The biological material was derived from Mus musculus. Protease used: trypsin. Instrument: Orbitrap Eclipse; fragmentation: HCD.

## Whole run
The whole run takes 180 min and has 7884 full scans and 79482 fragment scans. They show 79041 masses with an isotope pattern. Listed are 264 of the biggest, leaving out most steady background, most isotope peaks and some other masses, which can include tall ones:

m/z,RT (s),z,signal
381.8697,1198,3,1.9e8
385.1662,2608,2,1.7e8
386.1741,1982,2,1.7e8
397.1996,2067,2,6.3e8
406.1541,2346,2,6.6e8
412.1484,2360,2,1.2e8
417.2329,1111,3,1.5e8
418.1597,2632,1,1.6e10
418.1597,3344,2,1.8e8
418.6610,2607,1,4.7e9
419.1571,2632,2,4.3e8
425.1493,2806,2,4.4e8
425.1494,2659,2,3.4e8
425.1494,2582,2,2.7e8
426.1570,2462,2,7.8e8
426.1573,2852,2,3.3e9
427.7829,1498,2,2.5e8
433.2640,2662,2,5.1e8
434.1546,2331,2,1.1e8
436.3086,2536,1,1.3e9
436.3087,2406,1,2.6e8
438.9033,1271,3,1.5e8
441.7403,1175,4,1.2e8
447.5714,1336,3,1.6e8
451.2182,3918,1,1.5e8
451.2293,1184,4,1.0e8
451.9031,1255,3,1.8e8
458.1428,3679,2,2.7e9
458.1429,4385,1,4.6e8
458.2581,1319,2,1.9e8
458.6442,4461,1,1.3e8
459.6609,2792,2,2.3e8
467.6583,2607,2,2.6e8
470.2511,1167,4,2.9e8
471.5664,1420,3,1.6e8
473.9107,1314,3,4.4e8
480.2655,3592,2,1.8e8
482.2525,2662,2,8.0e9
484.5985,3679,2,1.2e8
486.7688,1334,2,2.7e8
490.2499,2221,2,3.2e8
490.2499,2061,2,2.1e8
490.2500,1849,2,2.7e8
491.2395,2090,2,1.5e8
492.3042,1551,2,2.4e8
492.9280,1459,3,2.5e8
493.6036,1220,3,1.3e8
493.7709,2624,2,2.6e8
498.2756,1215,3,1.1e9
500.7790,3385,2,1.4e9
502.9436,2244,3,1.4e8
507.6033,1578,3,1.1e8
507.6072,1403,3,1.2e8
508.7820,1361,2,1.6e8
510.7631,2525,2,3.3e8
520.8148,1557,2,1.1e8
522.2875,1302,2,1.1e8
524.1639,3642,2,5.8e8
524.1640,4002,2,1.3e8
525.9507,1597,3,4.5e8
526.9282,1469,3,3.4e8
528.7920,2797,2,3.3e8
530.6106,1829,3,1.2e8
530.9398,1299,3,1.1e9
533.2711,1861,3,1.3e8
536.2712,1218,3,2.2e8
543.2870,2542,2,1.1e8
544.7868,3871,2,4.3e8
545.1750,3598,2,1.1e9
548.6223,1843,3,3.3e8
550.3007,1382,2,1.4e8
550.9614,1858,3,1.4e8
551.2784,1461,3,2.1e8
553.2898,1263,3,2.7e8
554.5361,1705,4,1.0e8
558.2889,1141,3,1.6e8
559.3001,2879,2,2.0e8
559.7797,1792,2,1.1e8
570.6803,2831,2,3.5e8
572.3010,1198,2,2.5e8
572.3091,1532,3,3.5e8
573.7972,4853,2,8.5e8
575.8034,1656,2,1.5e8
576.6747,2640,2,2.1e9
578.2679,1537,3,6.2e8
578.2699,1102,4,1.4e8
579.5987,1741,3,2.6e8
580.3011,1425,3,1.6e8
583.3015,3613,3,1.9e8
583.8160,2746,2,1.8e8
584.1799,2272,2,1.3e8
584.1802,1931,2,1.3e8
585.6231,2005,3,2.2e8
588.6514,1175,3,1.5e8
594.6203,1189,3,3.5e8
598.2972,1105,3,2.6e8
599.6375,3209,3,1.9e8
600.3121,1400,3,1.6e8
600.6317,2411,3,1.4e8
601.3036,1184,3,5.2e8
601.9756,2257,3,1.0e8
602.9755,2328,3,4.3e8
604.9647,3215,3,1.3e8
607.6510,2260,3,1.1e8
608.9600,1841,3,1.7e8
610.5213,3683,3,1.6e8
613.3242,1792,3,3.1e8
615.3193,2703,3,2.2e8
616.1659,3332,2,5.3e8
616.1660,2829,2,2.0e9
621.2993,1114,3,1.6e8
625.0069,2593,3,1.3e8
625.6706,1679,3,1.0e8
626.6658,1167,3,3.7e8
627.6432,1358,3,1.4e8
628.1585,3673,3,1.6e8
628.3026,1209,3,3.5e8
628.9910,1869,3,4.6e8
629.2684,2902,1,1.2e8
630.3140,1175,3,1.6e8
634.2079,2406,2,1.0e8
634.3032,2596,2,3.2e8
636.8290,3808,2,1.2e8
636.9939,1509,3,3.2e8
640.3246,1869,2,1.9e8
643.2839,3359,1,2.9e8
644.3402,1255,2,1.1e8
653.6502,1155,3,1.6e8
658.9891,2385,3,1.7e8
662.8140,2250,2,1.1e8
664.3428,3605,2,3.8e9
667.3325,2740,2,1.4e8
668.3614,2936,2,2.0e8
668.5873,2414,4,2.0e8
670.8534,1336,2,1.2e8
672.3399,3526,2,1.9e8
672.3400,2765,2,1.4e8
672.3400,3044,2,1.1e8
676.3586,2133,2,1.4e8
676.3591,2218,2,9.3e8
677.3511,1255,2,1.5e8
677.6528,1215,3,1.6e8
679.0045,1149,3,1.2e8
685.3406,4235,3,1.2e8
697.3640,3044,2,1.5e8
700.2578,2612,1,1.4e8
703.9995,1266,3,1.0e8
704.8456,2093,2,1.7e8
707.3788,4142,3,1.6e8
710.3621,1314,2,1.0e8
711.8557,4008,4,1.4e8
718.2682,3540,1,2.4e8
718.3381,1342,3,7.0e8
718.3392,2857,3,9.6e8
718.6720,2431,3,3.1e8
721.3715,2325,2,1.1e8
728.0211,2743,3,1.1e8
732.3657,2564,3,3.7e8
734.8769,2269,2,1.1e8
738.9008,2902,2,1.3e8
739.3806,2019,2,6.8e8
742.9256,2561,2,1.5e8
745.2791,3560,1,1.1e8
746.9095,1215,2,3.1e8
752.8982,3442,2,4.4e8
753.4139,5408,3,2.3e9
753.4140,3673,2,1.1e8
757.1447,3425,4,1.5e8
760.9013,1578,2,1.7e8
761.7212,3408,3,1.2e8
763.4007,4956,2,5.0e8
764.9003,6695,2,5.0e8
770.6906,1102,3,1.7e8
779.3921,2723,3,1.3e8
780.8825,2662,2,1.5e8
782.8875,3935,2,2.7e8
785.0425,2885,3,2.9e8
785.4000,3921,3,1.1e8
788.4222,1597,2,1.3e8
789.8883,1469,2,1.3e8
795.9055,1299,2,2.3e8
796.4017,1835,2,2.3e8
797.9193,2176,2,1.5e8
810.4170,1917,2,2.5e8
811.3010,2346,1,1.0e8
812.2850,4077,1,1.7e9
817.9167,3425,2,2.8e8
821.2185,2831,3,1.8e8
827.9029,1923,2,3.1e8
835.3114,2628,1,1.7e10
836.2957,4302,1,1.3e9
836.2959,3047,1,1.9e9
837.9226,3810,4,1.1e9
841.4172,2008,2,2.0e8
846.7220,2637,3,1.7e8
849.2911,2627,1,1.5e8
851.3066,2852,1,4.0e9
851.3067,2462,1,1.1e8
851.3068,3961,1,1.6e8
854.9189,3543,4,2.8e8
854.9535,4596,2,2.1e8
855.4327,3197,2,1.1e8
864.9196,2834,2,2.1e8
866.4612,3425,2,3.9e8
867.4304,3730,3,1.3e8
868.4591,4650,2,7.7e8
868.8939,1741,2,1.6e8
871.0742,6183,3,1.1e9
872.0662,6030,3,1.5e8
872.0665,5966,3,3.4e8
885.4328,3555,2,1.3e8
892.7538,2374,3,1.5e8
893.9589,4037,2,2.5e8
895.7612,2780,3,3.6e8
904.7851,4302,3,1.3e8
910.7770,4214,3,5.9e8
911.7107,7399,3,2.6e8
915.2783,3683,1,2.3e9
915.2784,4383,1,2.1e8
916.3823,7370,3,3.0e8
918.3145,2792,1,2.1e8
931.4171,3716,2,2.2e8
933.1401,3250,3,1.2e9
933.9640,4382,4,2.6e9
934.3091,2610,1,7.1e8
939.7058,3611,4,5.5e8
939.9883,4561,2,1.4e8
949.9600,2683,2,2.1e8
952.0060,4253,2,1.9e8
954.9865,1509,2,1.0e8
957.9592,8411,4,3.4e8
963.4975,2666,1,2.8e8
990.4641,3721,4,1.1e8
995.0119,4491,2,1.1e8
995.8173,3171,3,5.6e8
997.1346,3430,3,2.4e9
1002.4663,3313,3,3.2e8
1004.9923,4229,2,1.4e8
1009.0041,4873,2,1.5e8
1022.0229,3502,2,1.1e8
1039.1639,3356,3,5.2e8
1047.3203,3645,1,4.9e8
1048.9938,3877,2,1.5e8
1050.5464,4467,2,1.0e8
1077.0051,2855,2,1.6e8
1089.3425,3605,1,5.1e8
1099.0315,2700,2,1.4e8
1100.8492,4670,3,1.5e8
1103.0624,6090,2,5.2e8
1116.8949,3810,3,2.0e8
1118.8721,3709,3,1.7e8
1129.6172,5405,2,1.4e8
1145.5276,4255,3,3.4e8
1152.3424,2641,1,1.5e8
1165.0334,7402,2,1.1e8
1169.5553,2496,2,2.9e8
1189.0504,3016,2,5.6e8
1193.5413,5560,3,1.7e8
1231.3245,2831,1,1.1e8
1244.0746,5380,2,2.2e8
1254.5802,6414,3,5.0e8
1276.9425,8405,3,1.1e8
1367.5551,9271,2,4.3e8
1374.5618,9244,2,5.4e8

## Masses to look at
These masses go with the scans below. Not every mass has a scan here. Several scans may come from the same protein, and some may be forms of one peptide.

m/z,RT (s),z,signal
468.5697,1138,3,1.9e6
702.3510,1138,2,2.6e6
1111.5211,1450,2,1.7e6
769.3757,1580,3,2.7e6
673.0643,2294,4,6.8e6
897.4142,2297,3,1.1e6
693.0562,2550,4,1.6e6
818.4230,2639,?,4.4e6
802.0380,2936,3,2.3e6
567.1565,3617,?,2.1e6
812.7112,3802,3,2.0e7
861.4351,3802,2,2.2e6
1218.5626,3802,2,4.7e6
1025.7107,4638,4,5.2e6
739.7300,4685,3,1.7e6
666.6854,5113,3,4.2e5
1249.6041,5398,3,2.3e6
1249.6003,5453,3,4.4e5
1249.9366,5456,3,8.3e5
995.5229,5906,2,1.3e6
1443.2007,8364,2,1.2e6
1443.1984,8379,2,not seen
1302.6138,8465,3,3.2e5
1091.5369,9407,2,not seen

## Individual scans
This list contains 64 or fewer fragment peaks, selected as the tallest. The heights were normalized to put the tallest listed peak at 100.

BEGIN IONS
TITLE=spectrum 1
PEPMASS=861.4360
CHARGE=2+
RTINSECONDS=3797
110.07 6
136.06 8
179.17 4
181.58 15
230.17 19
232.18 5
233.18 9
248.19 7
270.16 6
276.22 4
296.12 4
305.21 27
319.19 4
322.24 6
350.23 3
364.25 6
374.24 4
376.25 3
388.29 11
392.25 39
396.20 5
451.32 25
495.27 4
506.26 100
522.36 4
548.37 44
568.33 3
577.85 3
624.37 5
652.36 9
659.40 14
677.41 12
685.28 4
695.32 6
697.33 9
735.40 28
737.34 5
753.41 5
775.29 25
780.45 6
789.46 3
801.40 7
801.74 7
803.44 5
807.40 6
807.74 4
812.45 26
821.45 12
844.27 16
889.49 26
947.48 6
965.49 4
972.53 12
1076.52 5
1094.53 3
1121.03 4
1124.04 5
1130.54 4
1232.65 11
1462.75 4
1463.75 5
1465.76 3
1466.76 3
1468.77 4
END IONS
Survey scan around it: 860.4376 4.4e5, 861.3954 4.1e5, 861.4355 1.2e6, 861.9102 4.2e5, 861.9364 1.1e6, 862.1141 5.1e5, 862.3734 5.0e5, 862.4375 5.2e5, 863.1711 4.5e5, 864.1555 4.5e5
Leading candidate: (+304.21)-SPYT(+79.97)PDEPK(+304.21)
Confidence: confident, 99%
Peak identities: y(2) (548.37), b(1) (392.25), b(4)-H3PO4 (735.40), whole tag (305.21), y(5) (889.49), precursor-H3PO4 2+ (812.45), y(1) (451.32), y(3)-H2O (659.40), y(6)-H3PO4 (972.53), y(3) (677.41), y(8)-H3PO4 (1232.65), b(3) (652.36), a(1) (364.25), b(6)-H3PO4 (947.48), a(3) (624.37), b(7)-H3PO4 (1076.52)

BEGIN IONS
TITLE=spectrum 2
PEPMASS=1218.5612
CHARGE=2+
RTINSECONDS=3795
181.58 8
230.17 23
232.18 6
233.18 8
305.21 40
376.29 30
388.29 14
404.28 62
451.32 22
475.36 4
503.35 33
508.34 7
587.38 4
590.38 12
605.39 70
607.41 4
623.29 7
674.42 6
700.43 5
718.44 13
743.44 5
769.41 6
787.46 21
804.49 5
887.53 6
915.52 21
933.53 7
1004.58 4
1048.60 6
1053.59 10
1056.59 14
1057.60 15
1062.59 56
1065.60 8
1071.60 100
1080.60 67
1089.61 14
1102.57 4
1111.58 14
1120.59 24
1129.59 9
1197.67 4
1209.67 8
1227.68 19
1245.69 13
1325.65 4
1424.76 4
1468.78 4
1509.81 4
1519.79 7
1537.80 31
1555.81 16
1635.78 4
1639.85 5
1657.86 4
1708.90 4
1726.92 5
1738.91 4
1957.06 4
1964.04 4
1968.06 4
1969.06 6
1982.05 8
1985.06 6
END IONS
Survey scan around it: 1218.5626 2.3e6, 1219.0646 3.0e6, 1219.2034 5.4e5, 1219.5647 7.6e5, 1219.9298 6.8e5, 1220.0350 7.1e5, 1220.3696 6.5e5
Leading candidate: (+304.21)-VVSQS(+79.97)QPGS(+79.97)RSSS(+79.97)PGK(+304.21)
Confidence: leaning, 80%
Competing matches: (+304.21)-VVSQS(+79.97)QPGSRSS(+79.97)S(+79.97)PGK(+304.21) (doubtful, 5%); none of these (doubtful, 15%)
Peak identities (top candidate): y(3) (605.39), b(1) (404.28), whole tag (305.21), b(2) (503.35), a(1) (376.29), y(1) (451.32), b(5)-H3PO4 (787.46), b(6)-H3PO4 (915.52), b(4) (718.44), b(3) (590.38), y(2) (508.34), y(4)-H3PO4 (674.42), b(4)-H2O (700.43), y(10)-H3PO4 (1325.65), y(3)-H2O (587.38), y(7)-H3PO4 (1004.58), a(2) (475.36)

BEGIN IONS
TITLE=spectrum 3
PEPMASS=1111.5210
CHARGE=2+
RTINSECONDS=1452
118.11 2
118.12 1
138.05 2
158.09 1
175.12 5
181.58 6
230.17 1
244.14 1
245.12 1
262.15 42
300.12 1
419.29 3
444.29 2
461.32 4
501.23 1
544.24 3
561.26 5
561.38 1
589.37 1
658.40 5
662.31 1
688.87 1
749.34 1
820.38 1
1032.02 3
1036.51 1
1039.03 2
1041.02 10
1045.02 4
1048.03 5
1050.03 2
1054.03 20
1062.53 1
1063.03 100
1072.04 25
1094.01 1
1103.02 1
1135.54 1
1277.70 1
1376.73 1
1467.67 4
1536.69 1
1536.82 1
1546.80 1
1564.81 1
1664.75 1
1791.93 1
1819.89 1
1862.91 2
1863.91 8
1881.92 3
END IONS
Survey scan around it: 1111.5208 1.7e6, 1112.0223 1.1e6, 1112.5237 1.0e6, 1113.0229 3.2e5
Leading candidate: (+304.21)-RQS(+79.97)SGSTTNVASTPSDSR
Confidence: leaning, 65%
Competing matches: (+304.21)-RQSSGS(+79.97)TTNVASTPSDSR (doubtful, 10%); (+304.21)-RQSS(+79.97)GSTTNVASTPSDSR (doubtful, 10%); (+304.21)-RQSSGST(+79.97)TNVASTPSDSR (doubtful, 5%)
Peak identities (top candidate): y(2) (262.15), b(3)-H3PO4 (658.40), y(1) (175.12), y(5) (561.26), b(1) (461.32), y(5)-NH3 (544.24), b(16)-H3PO4 (1862.91), y(1)-NH3 (158.09), y(7) (749.34), precursor-H3PO4 2+ (1062.53), y(6) (662.31), y(8) (820.38), precursor-NH3 2+ (1103.02), internal PSD (300.12), b(2) (589.37), y(2)-NH3 (245.12), a(2) (561.38), y(2)-H2O (244.14)

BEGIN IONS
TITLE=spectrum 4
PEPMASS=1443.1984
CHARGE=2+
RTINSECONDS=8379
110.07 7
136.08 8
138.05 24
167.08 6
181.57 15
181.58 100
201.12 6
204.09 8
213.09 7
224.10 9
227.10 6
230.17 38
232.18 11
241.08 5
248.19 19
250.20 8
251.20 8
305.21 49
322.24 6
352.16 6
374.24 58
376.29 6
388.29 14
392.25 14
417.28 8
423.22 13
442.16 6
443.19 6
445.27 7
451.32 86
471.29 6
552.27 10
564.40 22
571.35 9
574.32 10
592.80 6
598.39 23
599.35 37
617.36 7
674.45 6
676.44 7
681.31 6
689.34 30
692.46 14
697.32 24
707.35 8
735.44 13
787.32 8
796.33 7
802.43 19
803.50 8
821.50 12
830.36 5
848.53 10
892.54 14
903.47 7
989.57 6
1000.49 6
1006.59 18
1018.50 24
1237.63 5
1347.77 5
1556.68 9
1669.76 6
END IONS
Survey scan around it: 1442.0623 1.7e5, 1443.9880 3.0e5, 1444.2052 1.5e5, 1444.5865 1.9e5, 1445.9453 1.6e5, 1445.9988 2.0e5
Leading candidate: (+304.21)-S(+79.97)AEDLTDGSYDDILNAEQLK(+304.21)
Confidence: confident, 99%
Peak identities: y(1) (451.32), whole tag (305.21), b(4)-H3PO4 (689.34), b(7)-H3PO4 (1018.50), y(2) (564.40), b(5)-H3PO4 (802.43), y(6) (1006.59), y(5) (892.54), y(3) (692.46), y(4) (821.50), b(3)-H3PO4 (574.32), imm(Y) (136.08), y(4)-H2O (803.50), b(4) (787.32), b(6)-H3PO4 (903.47), b(2)-H3PO4 (445.27), internal NAEQ (443.19), y(3)-H2O (674.45), y(9) (1347.77)

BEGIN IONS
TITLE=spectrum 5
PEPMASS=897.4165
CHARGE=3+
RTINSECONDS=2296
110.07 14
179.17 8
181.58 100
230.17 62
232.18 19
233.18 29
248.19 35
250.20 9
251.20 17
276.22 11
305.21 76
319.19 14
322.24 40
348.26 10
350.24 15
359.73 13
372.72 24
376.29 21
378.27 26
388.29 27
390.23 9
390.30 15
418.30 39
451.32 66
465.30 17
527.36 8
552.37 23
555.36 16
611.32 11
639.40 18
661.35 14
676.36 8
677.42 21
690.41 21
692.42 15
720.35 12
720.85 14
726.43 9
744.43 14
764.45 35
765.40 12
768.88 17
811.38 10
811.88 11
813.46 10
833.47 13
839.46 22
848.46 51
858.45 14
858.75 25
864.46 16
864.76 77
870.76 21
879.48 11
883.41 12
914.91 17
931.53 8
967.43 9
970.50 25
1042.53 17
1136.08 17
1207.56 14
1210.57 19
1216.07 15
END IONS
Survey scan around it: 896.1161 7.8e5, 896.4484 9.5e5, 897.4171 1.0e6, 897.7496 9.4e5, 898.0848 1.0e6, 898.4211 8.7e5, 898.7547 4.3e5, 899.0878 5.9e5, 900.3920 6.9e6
Leading candidate: (+304.21)-LHHYDERS(+79.97)DGESDSPEK(+304.21) via the M+1 peak
Confidence: fairly confident, 90%
Peak identities: whole tag (305.21), y(1) (451.32), b(1) (418.30), y(4) (764.45), b(5) (970.50), y(3) (677.42), b(2) (555.36), b(3) (692.42), a(1) (390.30), imm(H) (110.07), b(9)-H3PO4 2+ 13C (720.85), b(9)-H3PO4 2+ (720.35), y(12)-H3PO4 2+ 13C (811.88), y(5) (879.48), y(12)-H3PO4 2+ (811.38), a(2) (527.36)

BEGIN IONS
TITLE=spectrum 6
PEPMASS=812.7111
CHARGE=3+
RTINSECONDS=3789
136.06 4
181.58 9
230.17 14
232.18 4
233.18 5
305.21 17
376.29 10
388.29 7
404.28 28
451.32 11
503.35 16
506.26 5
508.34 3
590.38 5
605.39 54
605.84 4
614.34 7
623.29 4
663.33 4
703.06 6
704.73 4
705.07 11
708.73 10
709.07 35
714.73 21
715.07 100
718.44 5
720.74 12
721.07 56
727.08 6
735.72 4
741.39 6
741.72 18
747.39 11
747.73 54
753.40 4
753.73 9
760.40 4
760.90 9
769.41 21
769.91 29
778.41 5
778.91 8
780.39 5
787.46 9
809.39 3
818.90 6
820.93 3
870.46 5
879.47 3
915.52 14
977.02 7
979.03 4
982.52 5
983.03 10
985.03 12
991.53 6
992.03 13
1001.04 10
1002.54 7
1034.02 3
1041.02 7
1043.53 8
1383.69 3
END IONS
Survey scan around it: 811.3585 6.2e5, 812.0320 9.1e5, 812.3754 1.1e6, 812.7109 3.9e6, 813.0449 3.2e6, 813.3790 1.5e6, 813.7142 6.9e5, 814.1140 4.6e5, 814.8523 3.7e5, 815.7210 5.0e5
Leading candidate: (+304.21)-VVSQS(+79.97)QPGSRSS(+79.97)S(+79.97)PGK(+304.21)
Confidence: doubtful, 25%
Competing matches: (+304.21)-VVSQS(+79.97)QPGSRS(+79.97)SS(+79.97)PGK(+304.21) (doubtful, 25%); (+304.21)-VVSQS(+79.97)QPGS(+79.97)RSSS(+79.97)PGK(+304.21) (doubtful, 20%); (+304.21)-VVSQS(+79.97)QPGSRS(+79.97)S(+79.97)SPGK(+304.21) (doubtful, 5%); none of these (doubtful, 25%)
Peak identities (top candidate): y(3) (605.39), b(1) (404.28), whole tag (305.21), b(2) (503.35), b(6)-H3PO4 (915.52), y(1) (451.32), a(1) (376.29), b(5)-H3PO4 (787.46), b(4) (718.44), b(3) (590.38), y(10)-H3PO4 2+ (663.33), y(2) (508.34)

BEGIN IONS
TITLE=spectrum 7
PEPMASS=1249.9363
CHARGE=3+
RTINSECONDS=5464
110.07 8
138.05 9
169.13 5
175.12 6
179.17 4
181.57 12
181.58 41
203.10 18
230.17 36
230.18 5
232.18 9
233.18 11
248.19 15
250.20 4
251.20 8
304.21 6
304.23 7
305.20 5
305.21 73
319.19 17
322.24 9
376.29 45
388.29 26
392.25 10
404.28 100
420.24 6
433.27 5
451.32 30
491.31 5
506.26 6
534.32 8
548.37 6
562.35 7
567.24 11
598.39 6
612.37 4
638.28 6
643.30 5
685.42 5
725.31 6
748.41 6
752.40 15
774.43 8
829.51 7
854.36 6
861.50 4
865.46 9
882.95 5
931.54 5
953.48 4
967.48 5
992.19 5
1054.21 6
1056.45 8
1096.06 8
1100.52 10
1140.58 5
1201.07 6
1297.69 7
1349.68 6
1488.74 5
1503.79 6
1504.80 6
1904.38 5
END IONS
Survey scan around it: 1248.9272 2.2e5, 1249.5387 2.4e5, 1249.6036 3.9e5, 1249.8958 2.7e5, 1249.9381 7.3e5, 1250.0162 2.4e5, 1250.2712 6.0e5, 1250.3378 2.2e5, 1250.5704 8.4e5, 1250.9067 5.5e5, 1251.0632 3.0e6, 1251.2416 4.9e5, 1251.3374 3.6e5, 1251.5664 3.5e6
Leading candidate: (+304.21)-VPTTVEDRVSDC(+57.02)TPAVEK(+304.21)PVSDADAS(+79.97)EPS via the M+1 peak
Confidence: leaning, 65%
Competing matches: (+304.21)-VPTTVEDRVSDC(+57.02)TPAVEK(+304.21)PVS(+79.97)DADASEPS via the M+1 peak (doubtful, 25%)
Peak identities (top candidate): b(1) (404.28), whole tag (305.21), a(1) (376.29), y(2) (203.10), b(11) 2+ (752.40), y(11)-H3PO4 (1056.45), internal PAVEK(+304.21) (829.51), b(11) 13C (1504.80), b(11) (1503.79), y(12)-H3PO4 (1488.74), b(13) 2+ (882.95), b(6) (931.54), internal PTTVED (643.30), b(4)-H2O (685.42)

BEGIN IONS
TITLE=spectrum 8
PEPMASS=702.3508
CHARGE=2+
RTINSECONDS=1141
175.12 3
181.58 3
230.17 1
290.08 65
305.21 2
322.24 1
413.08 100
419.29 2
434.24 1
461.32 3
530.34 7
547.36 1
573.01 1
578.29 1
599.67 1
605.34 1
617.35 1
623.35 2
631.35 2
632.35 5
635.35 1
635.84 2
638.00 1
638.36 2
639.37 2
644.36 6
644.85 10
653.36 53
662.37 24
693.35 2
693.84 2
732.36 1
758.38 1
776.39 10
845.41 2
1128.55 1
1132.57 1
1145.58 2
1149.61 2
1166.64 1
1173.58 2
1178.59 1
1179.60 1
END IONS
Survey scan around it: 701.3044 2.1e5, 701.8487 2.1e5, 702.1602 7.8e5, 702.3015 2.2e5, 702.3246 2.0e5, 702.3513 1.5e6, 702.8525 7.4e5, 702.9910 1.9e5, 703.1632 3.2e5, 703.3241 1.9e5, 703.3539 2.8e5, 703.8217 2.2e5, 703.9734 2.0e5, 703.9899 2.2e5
Leading candidate: (+304.21)-RS(+79.97)PTGSTASR
Confidence: confident, 99%
Peak identities: precursor-H3PO4 2+ (653.36), y(8) (776.39), b(2)-H3PO4 (530.34), b(1) (461.32), y(1) (175.12), y(9)-H3PO4 (845.41), precursor-H2O 2+ (693.35), whole tag (305.21), precursor-NH3 2+ (693.84), y(6) (578.29), y(4) (434.24), y(8)-H2O (758.38)

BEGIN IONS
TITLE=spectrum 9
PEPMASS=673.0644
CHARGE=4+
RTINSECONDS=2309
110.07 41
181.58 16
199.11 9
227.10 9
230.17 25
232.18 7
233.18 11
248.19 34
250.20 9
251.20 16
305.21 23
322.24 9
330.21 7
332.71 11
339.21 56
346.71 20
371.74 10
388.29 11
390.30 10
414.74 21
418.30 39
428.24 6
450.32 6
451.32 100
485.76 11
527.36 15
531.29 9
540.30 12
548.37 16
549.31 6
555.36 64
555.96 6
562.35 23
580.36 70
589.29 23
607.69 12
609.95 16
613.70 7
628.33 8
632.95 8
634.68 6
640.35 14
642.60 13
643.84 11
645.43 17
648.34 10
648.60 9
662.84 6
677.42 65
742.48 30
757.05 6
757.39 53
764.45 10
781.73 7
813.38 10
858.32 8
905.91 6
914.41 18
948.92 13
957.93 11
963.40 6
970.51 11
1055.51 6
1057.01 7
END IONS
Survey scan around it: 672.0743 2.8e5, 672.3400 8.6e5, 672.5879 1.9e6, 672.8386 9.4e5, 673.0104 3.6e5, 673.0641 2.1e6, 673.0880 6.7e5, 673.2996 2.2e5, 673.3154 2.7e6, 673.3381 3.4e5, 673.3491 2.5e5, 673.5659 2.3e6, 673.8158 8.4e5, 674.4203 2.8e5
Leading candidate: (+304.21)-LHHYDERS(+79.97)DGESDSPEK(+304.21)
Confidence: confident, 98%
Peak identities: y(1) (451.32), y(2) (580.36), y(3) (677.42), b(2) (555.36), y(3) 2+ (339.21), imm(H) (110.07), b(1) (418.30), whole tag (305.21), y(2)-H2O (562.35), b(3) 2+ (346.71), b(13)-H3PO4 2+ (914.41), a(2) (527.36), b(13) 3+ (642.60), b(5) (970.51), b(5) 2+ (485.76), b(14)-H3PO4 2+ (957.93), y(4) (764.45), b(11)-H3PO4 2+ (813.38), a(1) (390.30), internal PE (227.10), internal PE-CO (199.11), b(7) 2+ (628.33), y(3)-H2O 2+ (330.21), b(4) 2+ (428.24), b(13) 2+ (963.40), b(8)-H3PO4 2+ (662.84)

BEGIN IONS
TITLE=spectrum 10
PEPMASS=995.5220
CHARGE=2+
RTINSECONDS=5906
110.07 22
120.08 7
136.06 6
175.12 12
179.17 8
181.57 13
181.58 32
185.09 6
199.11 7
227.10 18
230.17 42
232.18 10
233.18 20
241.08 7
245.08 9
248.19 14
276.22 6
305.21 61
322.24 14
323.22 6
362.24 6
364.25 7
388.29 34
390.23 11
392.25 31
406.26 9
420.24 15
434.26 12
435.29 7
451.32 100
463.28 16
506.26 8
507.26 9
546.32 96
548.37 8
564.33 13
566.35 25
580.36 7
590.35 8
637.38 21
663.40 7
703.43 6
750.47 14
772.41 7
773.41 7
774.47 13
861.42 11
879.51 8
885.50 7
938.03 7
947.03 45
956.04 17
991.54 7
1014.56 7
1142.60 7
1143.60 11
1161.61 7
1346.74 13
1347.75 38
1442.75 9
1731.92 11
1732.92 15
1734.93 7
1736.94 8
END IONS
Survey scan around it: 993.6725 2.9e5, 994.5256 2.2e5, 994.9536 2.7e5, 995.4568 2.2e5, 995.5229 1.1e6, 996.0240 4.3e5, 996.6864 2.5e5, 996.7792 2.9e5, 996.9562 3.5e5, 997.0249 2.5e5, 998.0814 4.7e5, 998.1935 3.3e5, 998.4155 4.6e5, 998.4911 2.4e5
Leading candidate: (+304.21)-SAT(+79.97)PEIQEIADK(+304.21)
Confidence: confident, 99%
Peak identities: y(1) (451.32), b(3)-H3PO4 (546.32), whole tag (305.21), b(1) (392.25), y(2) (566.35), y(3) (637.38), b(2) (463.28), y(4) (750.47), y(9) (1346.74), y(5) (879.51), b(8)-H3PO4 (1142.60), b(6)-H3PO4 (885.50), a(2) (435.29), b(5)-H3PO4 13C (773.41), a(1) (364.25), b(5)-H3PO4 (772.41)

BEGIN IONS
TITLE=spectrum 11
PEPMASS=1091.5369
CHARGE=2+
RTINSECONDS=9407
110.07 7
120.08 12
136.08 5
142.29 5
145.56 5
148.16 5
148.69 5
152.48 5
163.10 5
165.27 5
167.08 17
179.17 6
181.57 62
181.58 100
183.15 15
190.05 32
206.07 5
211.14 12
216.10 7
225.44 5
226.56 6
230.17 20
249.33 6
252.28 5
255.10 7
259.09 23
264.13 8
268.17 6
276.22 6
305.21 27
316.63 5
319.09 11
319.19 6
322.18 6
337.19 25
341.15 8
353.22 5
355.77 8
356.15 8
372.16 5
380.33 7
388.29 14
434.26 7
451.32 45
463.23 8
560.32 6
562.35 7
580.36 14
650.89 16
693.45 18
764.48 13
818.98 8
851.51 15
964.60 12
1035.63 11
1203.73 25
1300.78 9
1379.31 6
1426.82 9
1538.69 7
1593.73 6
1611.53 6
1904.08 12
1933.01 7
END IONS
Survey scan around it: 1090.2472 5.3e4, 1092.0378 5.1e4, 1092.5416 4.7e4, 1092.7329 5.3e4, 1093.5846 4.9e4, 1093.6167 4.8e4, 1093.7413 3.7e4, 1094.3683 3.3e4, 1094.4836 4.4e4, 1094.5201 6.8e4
Leading candidate: (+42.01)-M(+15.99)EEPLGS(+79.97)PPAALSALEK(+304.21)
Confidence: confident, 99%
Peak identities: y(1) (451.32), b(1) (190.05), whole tag (305.21), internal PPAA (337.19), y(9) (1203.73), y(3) (693.45), y(10) 2+ (650.89), y(5) (851.51), y(2) (580.36), y(4) (764.48), y(6) (964.60), y(7) (1035.63), b(2) (319.09), y(10) (1300.78), y(12)-H3PO4 (1426.82), y(14)-H3PO4 2+ (818.98), internal EEP (356.15), y(2)-H2O (562.35), b(2)-CH4SO (255.10), internal PLG (268.17), internal PAAL (353.22)

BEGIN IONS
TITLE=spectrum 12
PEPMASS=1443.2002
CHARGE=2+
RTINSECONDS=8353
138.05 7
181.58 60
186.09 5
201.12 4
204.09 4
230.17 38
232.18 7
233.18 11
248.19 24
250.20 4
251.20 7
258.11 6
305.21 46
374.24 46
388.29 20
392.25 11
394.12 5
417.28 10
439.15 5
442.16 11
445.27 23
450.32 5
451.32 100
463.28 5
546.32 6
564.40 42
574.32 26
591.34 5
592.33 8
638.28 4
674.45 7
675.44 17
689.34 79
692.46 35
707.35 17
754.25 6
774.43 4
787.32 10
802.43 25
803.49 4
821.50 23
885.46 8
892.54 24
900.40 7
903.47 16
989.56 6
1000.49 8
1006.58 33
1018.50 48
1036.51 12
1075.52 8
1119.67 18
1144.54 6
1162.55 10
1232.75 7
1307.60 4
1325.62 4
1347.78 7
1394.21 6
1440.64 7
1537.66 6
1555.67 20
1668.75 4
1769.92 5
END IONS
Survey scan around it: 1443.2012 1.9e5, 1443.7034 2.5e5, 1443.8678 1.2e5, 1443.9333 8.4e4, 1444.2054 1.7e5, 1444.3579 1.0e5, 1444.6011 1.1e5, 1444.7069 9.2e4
Same precursor as scan 4 and at about the same time. Recurring here: scan 4's b(4), y(1), y(2), y(3), y(4), y(5), y(6) and y(9).
Leading candidate: (+304.21)-S(+79.97)AEDLTDGSYDDILNAEQLK(+304.21)
Confidence: confident, 99%
Peak identities: y(1) (451.32), b(4)-H3PO4 (689.34), b(7)-H3PO4 (1018.50), whole tag (305.21), y(2) (564.40), y(3) (692.46), y(6) (1006.58), b(3)-H3PO4 (574.32), b(5)-H3PO4 (802.43), y(5) (892.54), b(2)-H3PO4 (445.27), y(4) (821.50), b(12)-H3PO4 (1555.67), y(7) (1119.67), y(3)-NH3 (675.44), b(6)-H3PO4 (903.47), b(9)-H3PO4 (1162.55), b(4) (787.32), b(8)-H3PO4 (1075.52), y(13) 2+ (885.46), y(8) (1232.75), y(3)-H2O (674.45), y(9) (1347.78), b(11)-H3PO4 (1440.64), b(5) (900.40), precursor-H3PO4 2+ (1394.21), y(6)-NH3 (989.56), internal EQ (258.11), y(13) (1769.92), internal YDD (394.12), internal NA (186.09), b(10)-H3PO4 (1325.62), y(4)-H2O (803.49), b(13)-H3PO4 (1668.75)

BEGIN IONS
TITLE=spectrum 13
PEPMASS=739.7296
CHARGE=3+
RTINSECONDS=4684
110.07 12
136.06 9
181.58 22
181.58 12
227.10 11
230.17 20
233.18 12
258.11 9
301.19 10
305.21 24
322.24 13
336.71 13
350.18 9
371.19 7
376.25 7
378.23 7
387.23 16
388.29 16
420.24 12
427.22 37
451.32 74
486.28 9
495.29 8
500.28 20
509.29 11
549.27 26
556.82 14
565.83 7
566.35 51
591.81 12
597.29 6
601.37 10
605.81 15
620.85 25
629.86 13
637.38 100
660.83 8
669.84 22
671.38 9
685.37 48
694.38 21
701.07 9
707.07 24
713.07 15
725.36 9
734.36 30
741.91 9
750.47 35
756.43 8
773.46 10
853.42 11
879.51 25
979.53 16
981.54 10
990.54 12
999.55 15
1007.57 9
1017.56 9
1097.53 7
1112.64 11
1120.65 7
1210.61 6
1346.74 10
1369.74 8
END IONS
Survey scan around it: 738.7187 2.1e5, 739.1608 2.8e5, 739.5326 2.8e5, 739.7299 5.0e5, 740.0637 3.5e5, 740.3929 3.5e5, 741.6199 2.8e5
Compared with scan 10, this peptide measures about 227.14 Da heavier. The peaks in common include that scan's y(1), y(2), y(3), y(4), y(5) and y(9).
Leading candidate: (+304.21)-ARS(+79.97)ATPEIQEIADK(+304.21)
Confidence: confident, 99%
Peak identities: y(3) (637.38), y(1) (451.32), y(2) (566.35), b(10)-H3PO4 2+ (685.37), b(5)-H2O 2+ (427.22), y(4) (750.47), b(10) 2+ (734.36), b(7) 2+ (549.27), b(9)-H3PO4 2+ (620.85), y(5) (879.51), whole tag (305.21), precursor-H3PO4 3+ (707.07), b(9) 2+ (669.84), b(7)-H3PO4 2+ (500.28), b(5)-H3PO4 2+ (387.23), b(7)-H3PO4 (999.55), b(8) 2+ (605.81), b(8)-H3PO4 2+ (556.82), b(4)-H3PO4 2+ (336.71), y(6)-NH3 (990.54), internal PE (227.10), b(8)-H3PO4 (1112.64), b(5)-H2O (853.42), b(3)-H3PO4 2+ (301.19), b(5)-H3PO4 (773.46), y(9) (1346.74), b(3)-H3PO4 (601.37), y(6) (1007.57), b(3) 2+ (350.18), internal QE (258.11), b(11)-H3PO4 2+ (741.91), b(10)-H2O 2+ (725.36), y(6)-H2O 2+ (495.29), b(9)-H2O 2+ (660.83), b(10)-H3PO4 (1369.74), b(1) (376.25), b(7) (1097.53), y(7) (1120.65), internal EIQ (371.19), b(8) (1210.61), internal PEIQE (597.29)

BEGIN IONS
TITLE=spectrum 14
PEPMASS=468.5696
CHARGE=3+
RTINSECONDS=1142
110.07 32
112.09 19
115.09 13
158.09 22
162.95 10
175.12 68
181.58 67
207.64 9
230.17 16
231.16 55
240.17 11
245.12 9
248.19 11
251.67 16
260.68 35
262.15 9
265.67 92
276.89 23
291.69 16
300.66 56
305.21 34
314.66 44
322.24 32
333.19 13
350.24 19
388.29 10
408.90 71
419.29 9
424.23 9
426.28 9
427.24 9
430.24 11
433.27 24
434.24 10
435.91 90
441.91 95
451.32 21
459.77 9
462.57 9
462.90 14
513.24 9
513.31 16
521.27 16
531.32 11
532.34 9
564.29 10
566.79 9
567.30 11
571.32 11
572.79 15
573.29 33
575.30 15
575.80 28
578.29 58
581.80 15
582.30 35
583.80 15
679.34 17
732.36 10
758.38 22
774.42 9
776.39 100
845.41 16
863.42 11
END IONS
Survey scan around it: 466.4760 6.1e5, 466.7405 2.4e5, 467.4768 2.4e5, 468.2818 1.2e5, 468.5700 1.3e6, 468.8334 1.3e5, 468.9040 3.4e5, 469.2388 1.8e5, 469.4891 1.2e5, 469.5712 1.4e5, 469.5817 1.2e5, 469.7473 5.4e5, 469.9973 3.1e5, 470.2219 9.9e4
The same neutral mass as scan 8, at another charge and at about the same time. Recurring here: that scan's y(1), y(4), y(6) and y(8).
Leading candidate: (+304.21)-RS(+79.97)PTGSTASR
Confidence: confident, 99%
Peak identities: y(8) (776.39), b(2)-H3PO4 2+ (265.67), precursor-H3PO4 3+ (435.91), y(1) (175.12), y(6) (578.29), b(1) 2+ (231.16), b(2) 2+ (314.66), whole tag (305.21), y(1)-NH3 (158.09), y(8)-H2O (758.38), imm(R-NH3) (112.09), y(7) (679.34), y(9)-H3PO4 (845.41), y(5) (521.27), precursor-H2O 3+ 13C (462.90), y(3) (333.19), y(4) (434.24), precursor-H2O 3+ (462.57), y(2) (262.15), y(2)-NH3 (245.12)

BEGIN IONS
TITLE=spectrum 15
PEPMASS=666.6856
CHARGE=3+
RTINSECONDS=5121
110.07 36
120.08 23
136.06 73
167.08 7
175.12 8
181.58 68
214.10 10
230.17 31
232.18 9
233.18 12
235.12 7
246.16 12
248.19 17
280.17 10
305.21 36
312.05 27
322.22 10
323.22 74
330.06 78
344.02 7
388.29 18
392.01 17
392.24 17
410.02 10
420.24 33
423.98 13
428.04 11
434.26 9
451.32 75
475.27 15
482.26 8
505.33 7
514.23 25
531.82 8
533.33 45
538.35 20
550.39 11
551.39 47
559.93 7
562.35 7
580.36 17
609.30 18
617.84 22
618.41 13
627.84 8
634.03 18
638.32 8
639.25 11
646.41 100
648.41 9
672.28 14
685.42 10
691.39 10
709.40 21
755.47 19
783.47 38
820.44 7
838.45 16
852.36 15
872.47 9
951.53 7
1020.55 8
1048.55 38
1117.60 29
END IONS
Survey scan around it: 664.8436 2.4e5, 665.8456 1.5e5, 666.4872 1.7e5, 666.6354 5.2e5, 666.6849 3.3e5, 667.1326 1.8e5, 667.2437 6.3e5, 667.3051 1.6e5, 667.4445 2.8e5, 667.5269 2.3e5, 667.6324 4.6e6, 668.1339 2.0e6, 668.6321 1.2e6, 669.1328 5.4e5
Leading candidate: (+304.21)-DLLHPS(+79.97)LEEEK(+304.21)
Confidence: confident, 99%
Peak identities: b(3) (646.41), y(1) (451.32), b(2) (533.33), b(4) (783.47), imm(H) (110.07), whole tag (305.21), b(1) (420.24), y(7)-H3PO4 (1117.60), y(3) (709.40), a(4) (755.47), precursor-H3PO4 3+ (634.03), y(2) (580.36), b(4) 2+ (392.24), y(4) (838.45), b(6)-H3PO4 2+ (475.27), a(3) (618.41), y(3)-H2O (691.39), y(6)-H3PO4 (1020.55), y(8)-H3PO4 2+ (627.84), b(7)-H3PO4 2+ (531.82), y(2)-H2O (562.35), y(4)-H2O (820.44), y(5) (951.53), a(2) (505.33)

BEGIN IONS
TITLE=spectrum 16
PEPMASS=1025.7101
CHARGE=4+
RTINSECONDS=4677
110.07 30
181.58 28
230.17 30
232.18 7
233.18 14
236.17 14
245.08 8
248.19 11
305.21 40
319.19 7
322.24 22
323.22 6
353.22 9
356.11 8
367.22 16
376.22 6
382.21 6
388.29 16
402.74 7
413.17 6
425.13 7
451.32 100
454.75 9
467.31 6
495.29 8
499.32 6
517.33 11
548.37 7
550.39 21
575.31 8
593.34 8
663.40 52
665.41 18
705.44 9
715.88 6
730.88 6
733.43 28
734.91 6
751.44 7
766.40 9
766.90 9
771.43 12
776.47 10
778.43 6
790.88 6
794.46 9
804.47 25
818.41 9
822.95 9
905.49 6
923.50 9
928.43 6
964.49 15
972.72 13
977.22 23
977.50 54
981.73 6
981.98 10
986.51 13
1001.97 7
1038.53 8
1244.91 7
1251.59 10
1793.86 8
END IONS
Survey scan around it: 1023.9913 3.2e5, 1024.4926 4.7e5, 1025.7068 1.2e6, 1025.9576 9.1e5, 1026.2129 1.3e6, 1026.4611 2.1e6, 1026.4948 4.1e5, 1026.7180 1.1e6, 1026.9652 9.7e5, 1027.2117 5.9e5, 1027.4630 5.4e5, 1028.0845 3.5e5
Leading candidate: no reliable match

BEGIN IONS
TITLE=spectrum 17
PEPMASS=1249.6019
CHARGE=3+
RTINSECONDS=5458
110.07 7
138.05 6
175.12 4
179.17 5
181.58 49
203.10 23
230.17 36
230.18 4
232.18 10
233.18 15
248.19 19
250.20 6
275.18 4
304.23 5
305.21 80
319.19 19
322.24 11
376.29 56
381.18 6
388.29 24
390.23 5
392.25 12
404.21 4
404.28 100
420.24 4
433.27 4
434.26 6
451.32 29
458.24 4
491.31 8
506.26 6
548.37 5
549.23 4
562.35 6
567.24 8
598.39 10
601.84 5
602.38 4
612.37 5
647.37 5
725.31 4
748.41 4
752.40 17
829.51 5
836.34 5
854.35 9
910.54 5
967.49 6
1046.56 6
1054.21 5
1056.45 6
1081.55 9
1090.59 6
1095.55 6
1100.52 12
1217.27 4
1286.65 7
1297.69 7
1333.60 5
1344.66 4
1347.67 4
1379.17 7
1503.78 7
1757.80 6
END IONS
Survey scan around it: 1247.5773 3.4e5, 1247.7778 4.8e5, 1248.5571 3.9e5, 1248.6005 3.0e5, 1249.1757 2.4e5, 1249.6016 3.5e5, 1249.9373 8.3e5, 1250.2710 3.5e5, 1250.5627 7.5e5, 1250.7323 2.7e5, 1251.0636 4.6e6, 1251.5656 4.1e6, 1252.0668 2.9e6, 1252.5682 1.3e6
Leading candidate: (+304.21)-VPTTVEDRVSDC(+57.02)TPAVEK(+304.21)PVSDADAS(+79.97)EPS
Confidence: tentative, 60%
Competing matches: (+304.21)-VPTTVEDRVSDC(+57.02)TPAVEK(+304.21)PVS(+79.97)DADASEPS (doubtful, 25%); (+304.21)-VPTTVEDRVSDC(+57.02)T(+79.97)PAVEK(+304.21)PVSDADASEPS (doubtful, 5%)
Peak identities (top candidate): b(1) (404.28), whole tag (305.21), a(1) (376.29), y(2) (203.10), b(11) 2+ (752.40), b(11) (1503.78), b(7) (1046.56), y(11)-H3PO4 (1056.45), internal PAVEK(+304.21) (829.51), b(8) 2+ (601.84), internal DRVS (458.24), b(3) (602.38)

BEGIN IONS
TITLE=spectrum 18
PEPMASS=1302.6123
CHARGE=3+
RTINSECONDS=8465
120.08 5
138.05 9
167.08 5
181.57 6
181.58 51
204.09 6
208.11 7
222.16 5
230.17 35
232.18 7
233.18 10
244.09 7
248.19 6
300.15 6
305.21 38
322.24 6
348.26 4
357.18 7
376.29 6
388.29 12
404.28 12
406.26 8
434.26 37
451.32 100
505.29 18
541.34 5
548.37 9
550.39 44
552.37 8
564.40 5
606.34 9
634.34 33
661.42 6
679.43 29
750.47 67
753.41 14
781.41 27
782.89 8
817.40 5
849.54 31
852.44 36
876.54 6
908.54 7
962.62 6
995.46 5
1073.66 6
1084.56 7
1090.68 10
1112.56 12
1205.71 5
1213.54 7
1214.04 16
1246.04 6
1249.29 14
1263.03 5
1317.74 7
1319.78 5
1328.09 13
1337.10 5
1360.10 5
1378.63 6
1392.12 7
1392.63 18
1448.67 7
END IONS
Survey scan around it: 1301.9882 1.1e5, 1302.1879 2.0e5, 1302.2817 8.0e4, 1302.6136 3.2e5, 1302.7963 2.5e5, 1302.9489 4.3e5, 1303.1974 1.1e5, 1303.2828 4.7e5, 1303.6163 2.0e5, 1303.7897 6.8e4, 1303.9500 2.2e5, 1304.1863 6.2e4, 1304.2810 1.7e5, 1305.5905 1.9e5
Leading candidate: (+304.21)-EAEFAPYPRM(+15.99)DS(+79.97)YEQEEDIDQIVAEVK(+304.21)
Confidence: tentative, 60%
Competing matches: (+304.21)-EAEFAPYPRM(+15.99)DSY(+79.97)EQEEDIDQIVAEVK(+304.21) (doubtful, 35%)
Peak identities (top candidate): y(1) (451.32), y(4) (750.47), y(2) (550.39), whole tag (305.21), b(1) (434.26), b(5) (852.44), b(3) (634.34), y(5) (849.54), y(3) (679.43), b(4) (781.41), b(2) (505.29), a(4) (753.41), b(7) (1112.56), y(7) (1090.68), a(3) (606.34), a(1) (406.26), internal IDQ (357.18), a(7) (1084.56), internal DQ (244.09), internal VAE (300.15), y(7)-NH3 (1073.66), y(3)-H2O (661.42), y(6) (962.62), imm(F) (120.08), y(8) (1205.71)

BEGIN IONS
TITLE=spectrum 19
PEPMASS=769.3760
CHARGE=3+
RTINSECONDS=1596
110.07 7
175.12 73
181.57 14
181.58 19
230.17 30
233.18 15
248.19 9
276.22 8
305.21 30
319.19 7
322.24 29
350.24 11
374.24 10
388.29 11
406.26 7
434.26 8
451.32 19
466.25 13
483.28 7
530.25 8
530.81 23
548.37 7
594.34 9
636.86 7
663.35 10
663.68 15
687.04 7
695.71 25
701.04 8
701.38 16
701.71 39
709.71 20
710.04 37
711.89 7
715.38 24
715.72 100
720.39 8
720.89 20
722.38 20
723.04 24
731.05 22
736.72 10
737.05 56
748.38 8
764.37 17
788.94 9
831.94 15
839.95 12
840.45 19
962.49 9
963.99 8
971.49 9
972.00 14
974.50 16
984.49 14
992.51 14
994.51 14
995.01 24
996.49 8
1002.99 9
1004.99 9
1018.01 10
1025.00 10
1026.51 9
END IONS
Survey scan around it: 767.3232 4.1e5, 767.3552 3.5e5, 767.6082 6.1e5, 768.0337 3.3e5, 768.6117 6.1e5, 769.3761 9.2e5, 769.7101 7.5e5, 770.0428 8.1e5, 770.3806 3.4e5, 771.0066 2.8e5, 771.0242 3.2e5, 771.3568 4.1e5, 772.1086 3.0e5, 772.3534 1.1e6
Leading candidate: (+304.21)-TTSPTAESVRPTES(+79.97)M(+15.99)RR
Confidence: tentative, 45%
Competing matches: (+304.21)-TTSPTAESVRPT(+79.97)ESM(+15.99)RR (doubtful, 15%); (+304.21)-TTSPTAES(+79.97)VRPTESM(+15.99)RR (doubtful, 10%); (+304.21)-TTSPT(+79.97)AESVRPTESM(+15.99)RR (doubtful, 5%); none of these (doubtful, 25%)
Peak identities (top candidate): y(1) (175.12), whole tag (305.21), b(7)-H2O (974.50), b(7) (992.51), precursor-H3PO4 3+ (736.72), b(3) (594.34), b(1) (406.26)

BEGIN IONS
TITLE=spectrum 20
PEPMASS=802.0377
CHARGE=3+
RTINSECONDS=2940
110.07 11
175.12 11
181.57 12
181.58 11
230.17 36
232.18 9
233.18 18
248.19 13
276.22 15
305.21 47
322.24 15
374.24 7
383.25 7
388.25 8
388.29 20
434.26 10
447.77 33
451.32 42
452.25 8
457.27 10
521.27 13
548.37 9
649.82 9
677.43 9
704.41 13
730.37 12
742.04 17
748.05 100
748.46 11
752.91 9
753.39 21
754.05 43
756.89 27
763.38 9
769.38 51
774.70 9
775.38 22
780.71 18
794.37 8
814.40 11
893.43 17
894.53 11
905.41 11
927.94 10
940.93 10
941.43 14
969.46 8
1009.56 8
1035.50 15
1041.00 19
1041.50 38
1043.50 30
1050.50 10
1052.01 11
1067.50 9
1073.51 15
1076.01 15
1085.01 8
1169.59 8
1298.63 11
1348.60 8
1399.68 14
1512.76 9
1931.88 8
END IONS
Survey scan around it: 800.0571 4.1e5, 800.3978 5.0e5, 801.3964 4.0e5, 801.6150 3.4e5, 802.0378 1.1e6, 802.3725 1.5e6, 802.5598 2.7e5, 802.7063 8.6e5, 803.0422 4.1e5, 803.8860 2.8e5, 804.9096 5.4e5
Leading candidate: (+304.21)-M(+15.99)S(+79.97)GTDLTEC(+57.02)DEASRK(+304.21)
Confidence: fairly confident, 95%
Peak identities: precursor-H3PO4 3+ (769.38), whole tag (305.21), y(1) (451.32), y(5) 2+ (447.77), y(10) 2+ (756.89), precursor-CH4SO 3+ (780.71), y(13) 2+ (893.43), b(6)-CH4SO (941.43), y(9) (1399.68), b(2)-H3PO4 (521.27), y(11) 2+ (814.40), y(8) (1298.63), y(5) (894.53), y(4)-NH3 (748.46), y(14)-H3PO4 2+ (927.94), y(10) (1512.76), y(8) 2+ (649.82), y(3)-NH3 (677.43), y(7) (1169.59), b(1) (452.25), y(6) (1009.56), b(5)-H3PO4 (794.37), y(4) 2+ (383.25)

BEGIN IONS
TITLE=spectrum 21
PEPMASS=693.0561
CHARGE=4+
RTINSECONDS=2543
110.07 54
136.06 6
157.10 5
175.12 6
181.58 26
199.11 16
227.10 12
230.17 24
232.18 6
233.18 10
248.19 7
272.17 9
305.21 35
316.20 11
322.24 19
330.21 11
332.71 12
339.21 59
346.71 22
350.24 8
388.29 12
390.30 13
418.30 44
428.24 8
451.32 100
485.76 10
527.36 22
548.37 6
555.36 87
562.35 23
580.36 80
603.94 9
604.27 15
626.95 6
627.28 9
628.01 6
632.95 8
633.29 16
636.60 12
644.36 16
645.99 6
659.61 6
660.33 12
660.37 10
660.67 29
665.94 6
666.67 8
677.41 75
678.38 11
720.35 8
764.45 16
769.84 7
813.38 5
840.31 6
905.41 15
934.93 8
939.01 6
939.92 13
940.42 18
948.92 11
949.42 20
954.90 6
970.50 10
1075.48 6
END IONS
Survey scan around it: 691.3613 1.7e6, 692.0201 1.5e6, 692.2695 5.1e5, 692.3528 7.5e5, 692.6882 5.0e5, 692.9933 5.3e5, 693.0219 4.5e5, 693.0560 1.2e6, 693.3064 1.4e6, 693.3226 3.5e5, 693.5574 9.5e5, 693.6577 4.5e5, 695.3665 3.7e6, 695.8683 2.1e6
Compared with scan 9, this peptide measures about 79.97 Da heavier. Shared peaks include that scan's b(4) 2+, b(5), b(5) 2+, y(1), y(2), y(3), y(3) 2+ and y(4).
Leading candidate: (+304.21)-LHHYDERS(+79.97)DGES(+79.97)DSPEK(+304.21)
Confidence: leaning, 70%
Competing matches: (+304.21)-LHHYDERS(+79.97)DGESDS(+79.97)PEK(+304.21) (doubtful, 25%)
Peak identities (top candidate): y(1) (451.32), b(2) (555.36), y(2) (580.36), y(3) (677.41), y(3) 2+ (339.21), imm(H) (110.07), b(1) (418.30), whole tag (305.21), y(2)-H2O (562.35), a(2) (527.36), b(3) 2+ (346.71), y(4) (764.45), internal PE-CO (199.11), a(1) (390.30), internal PE (227.10), y(3)-H2O 2+ (330.21), b(5) (970.50), b(5) 2+ (485.76), b(9)-H3PO4 2+ (720.35), b(4) 2+ (428.24), b(11)-H3PO4 2+ (813.38)

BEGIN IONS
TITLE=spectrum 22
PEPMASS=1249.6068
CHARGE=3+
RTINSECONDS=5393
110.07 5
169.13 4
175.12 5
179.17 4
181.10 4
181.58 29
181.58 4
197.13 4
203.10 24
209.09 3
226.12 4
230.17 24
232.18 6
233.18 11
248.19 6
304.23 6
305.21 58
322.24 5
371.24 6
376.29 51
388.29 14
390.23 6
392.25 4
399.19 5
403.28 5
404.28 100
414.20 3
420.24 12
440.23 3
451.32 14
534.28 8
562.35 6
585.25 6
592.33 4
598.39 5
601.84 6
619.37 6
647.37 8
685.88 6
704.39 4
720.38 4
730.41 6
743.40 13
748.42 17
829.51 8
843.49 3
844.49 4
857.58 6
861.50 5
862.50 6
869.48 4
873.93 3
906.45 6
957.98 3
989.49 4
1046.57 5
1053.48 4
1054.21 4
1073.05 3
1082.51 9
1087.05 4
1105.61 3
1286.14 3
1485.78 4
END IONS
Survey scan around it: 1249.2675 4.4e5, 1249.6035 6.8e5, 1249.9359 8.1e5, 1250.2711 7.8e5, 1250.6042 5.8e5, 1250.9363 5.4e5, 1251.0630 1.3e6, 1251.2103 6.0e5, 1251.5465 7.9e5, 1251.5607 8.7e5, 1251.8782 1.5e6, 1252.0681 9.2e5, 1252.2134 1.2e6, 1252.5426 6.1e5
Leading candidate: (+304.21)-VPTTVEDRVS(+79.97)DC(+57.02)TPAVEK(+304.21)PVSDADASEPS
Confidence: fairly confident, 90%
Peak identities: b(1) (404.28), whole tag (305.21), a(1) (376.29), y(2) (203.10), b(11)-H3PO4 2+ (743.40), internal PAVEK(+304.21) (829.51), b(10)-H3PO4 2+ (685.88), b(8) 2+ (601.84), internal PVSDAD (585.25), b(7) (1046.57), internal PVSD (399.19), b(11)-H3PO4 (1485.78), b(15)-H3PO4 2+ (957.98), b(13)-H3PO4 2+ (873.93)

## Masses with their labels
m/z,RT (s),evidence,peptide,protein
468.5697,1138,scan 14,(+304.21)-RS(+79.97)PTGSTASR,Clasp1
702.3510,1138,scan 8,(+304.21)-RS(+79.97)PTGSTASR,Clasp1
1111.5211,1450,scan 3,(+304.21)-RQS(+79.97)SGSTTNVASTPSDSR (site uncertain),Clasp1
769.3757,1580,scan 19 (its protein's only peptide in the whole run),(+304.21)-TTSPTAESVRPTES(+79.97)M(+15.99)RR (site uncertain),Lipe (rests on one peptide)
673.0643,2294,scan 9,(+304.21)-LHHYDERS(+79.97)DGESDSPEK(+304.21),Apba1
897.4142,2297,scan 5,(+304.21)-LHHYDERS(+79.97)DGESDSPEK(+304.21) via the M+1 peak,Apba1
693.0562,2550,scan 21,(+304.21)-LHHYDERS(+79.97)DGES(+79.97)DSPEK(+304.21) (site uncertain),Apba1
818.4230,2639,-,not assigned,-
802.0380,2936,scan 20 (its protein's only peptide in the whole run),(+304.21)-M(+15.99)S(+79.97)GTDLTEC(+57.02)DEASRK(+304.21),Rgs3 (rests on one peptide)
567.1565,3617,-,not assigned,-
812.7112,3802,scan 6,(+304.21)-VVSQS(+79.97)QPGSRSS(+79.97)S(+79.97)PGK(+304.21) (only a guess),"Clasp1, if the peptide is right"
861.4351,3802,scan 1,(+304.21)-SPYT(+79.97)PDEPK(+304.21),Apba1
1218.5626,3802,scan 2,(+304.21)-VVSQS(+79.97)QPGS(+79.97)RSSS(+79.97)PGK(+304.21) (site uncertain),Clasp1
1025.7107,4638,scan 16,not assigned,-
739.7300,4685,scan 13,(+304.21)-ARS(+79.97)ATPEIQEIADK(+304.21),Cstdc4
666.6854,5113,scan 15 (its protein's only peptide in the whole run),(+304.21)-DLLHPS(+79.97)LEEEK(+304.21),Rps27l (rests on one peptide)
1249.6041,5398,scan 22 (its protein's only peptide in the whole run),(+304.21)-VPTTVEDRVS(+79.97)DC(+57.02)TPAVEK(+304.21)PVSDADASEPS,Gorasp2 (rests on one peptide)
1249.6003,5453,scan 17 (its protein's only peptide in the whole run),(+304.21)-VPTTVEDRVSDC(+57.02)TPAVEK(+304.21)PVSDADAS(+79.97)EPS (site uncertain),Gorasp2 (rests on one peptide)
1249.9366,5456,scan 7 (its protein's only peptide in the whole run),(+304.21)-VPTTVEDRVSDC(+57.02)TPAVEK(+304.21)PVSDADAS(+79.97)EPS via the M+1 peak (site uncertain),Gorasp2 (rests on one peptide)
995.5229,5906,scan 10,(+304.21)-SAT(+79.97)PEIQEIADK(+304.21),Cstdc4
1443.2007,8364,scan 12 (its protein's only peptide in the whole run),(+304.21)-S(+79.97)AEDLTDGSYDDILNAEQLK(+304.21),Armc10 (rests on one peptide)
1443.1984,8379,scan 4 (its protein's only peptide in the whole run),(+304.21)-S(+79.97)AEDLTDGSYDDILNAEQLK(+304.21),Armc10 (rests on one peptide)
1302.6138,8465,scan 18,(+304.21)-EAEFAPYPRM(+15.99)DS(+79.97)YEQEEDIDQIVAEVK(+304.21) (site uncertain),Apba1
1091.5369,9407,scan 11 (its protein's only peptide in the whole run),(+42.01)-M(+15.99)EEPLGS(+79.97)PPAALSALEK(+304.21),Rilpl1 (rests on one peptide)

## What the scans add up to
- Scans 1, 5, 9, 18 and 21: 3 peptides of Amyloid-beta A4 precursor protein-binding family A member 1 (Apba1, B2RUJ5). These scans cover residues 239-282 and 372-380 of its 842 residues.
- Scans 2, 3, 8 and 14: 3 peptides of CLIP-associating protein 1 (Clasp1, A0A087WNW8). These scans cover residues 571-580, 660-677 and 684-699 of its 1475 residues. Scan 6 may belong here too.
- Scans 10 and 13: 2 peptides of Cystatin domain containing 4 (Cstdc4, B2RV77). These scans cover residues 9-22 of its 97 residues.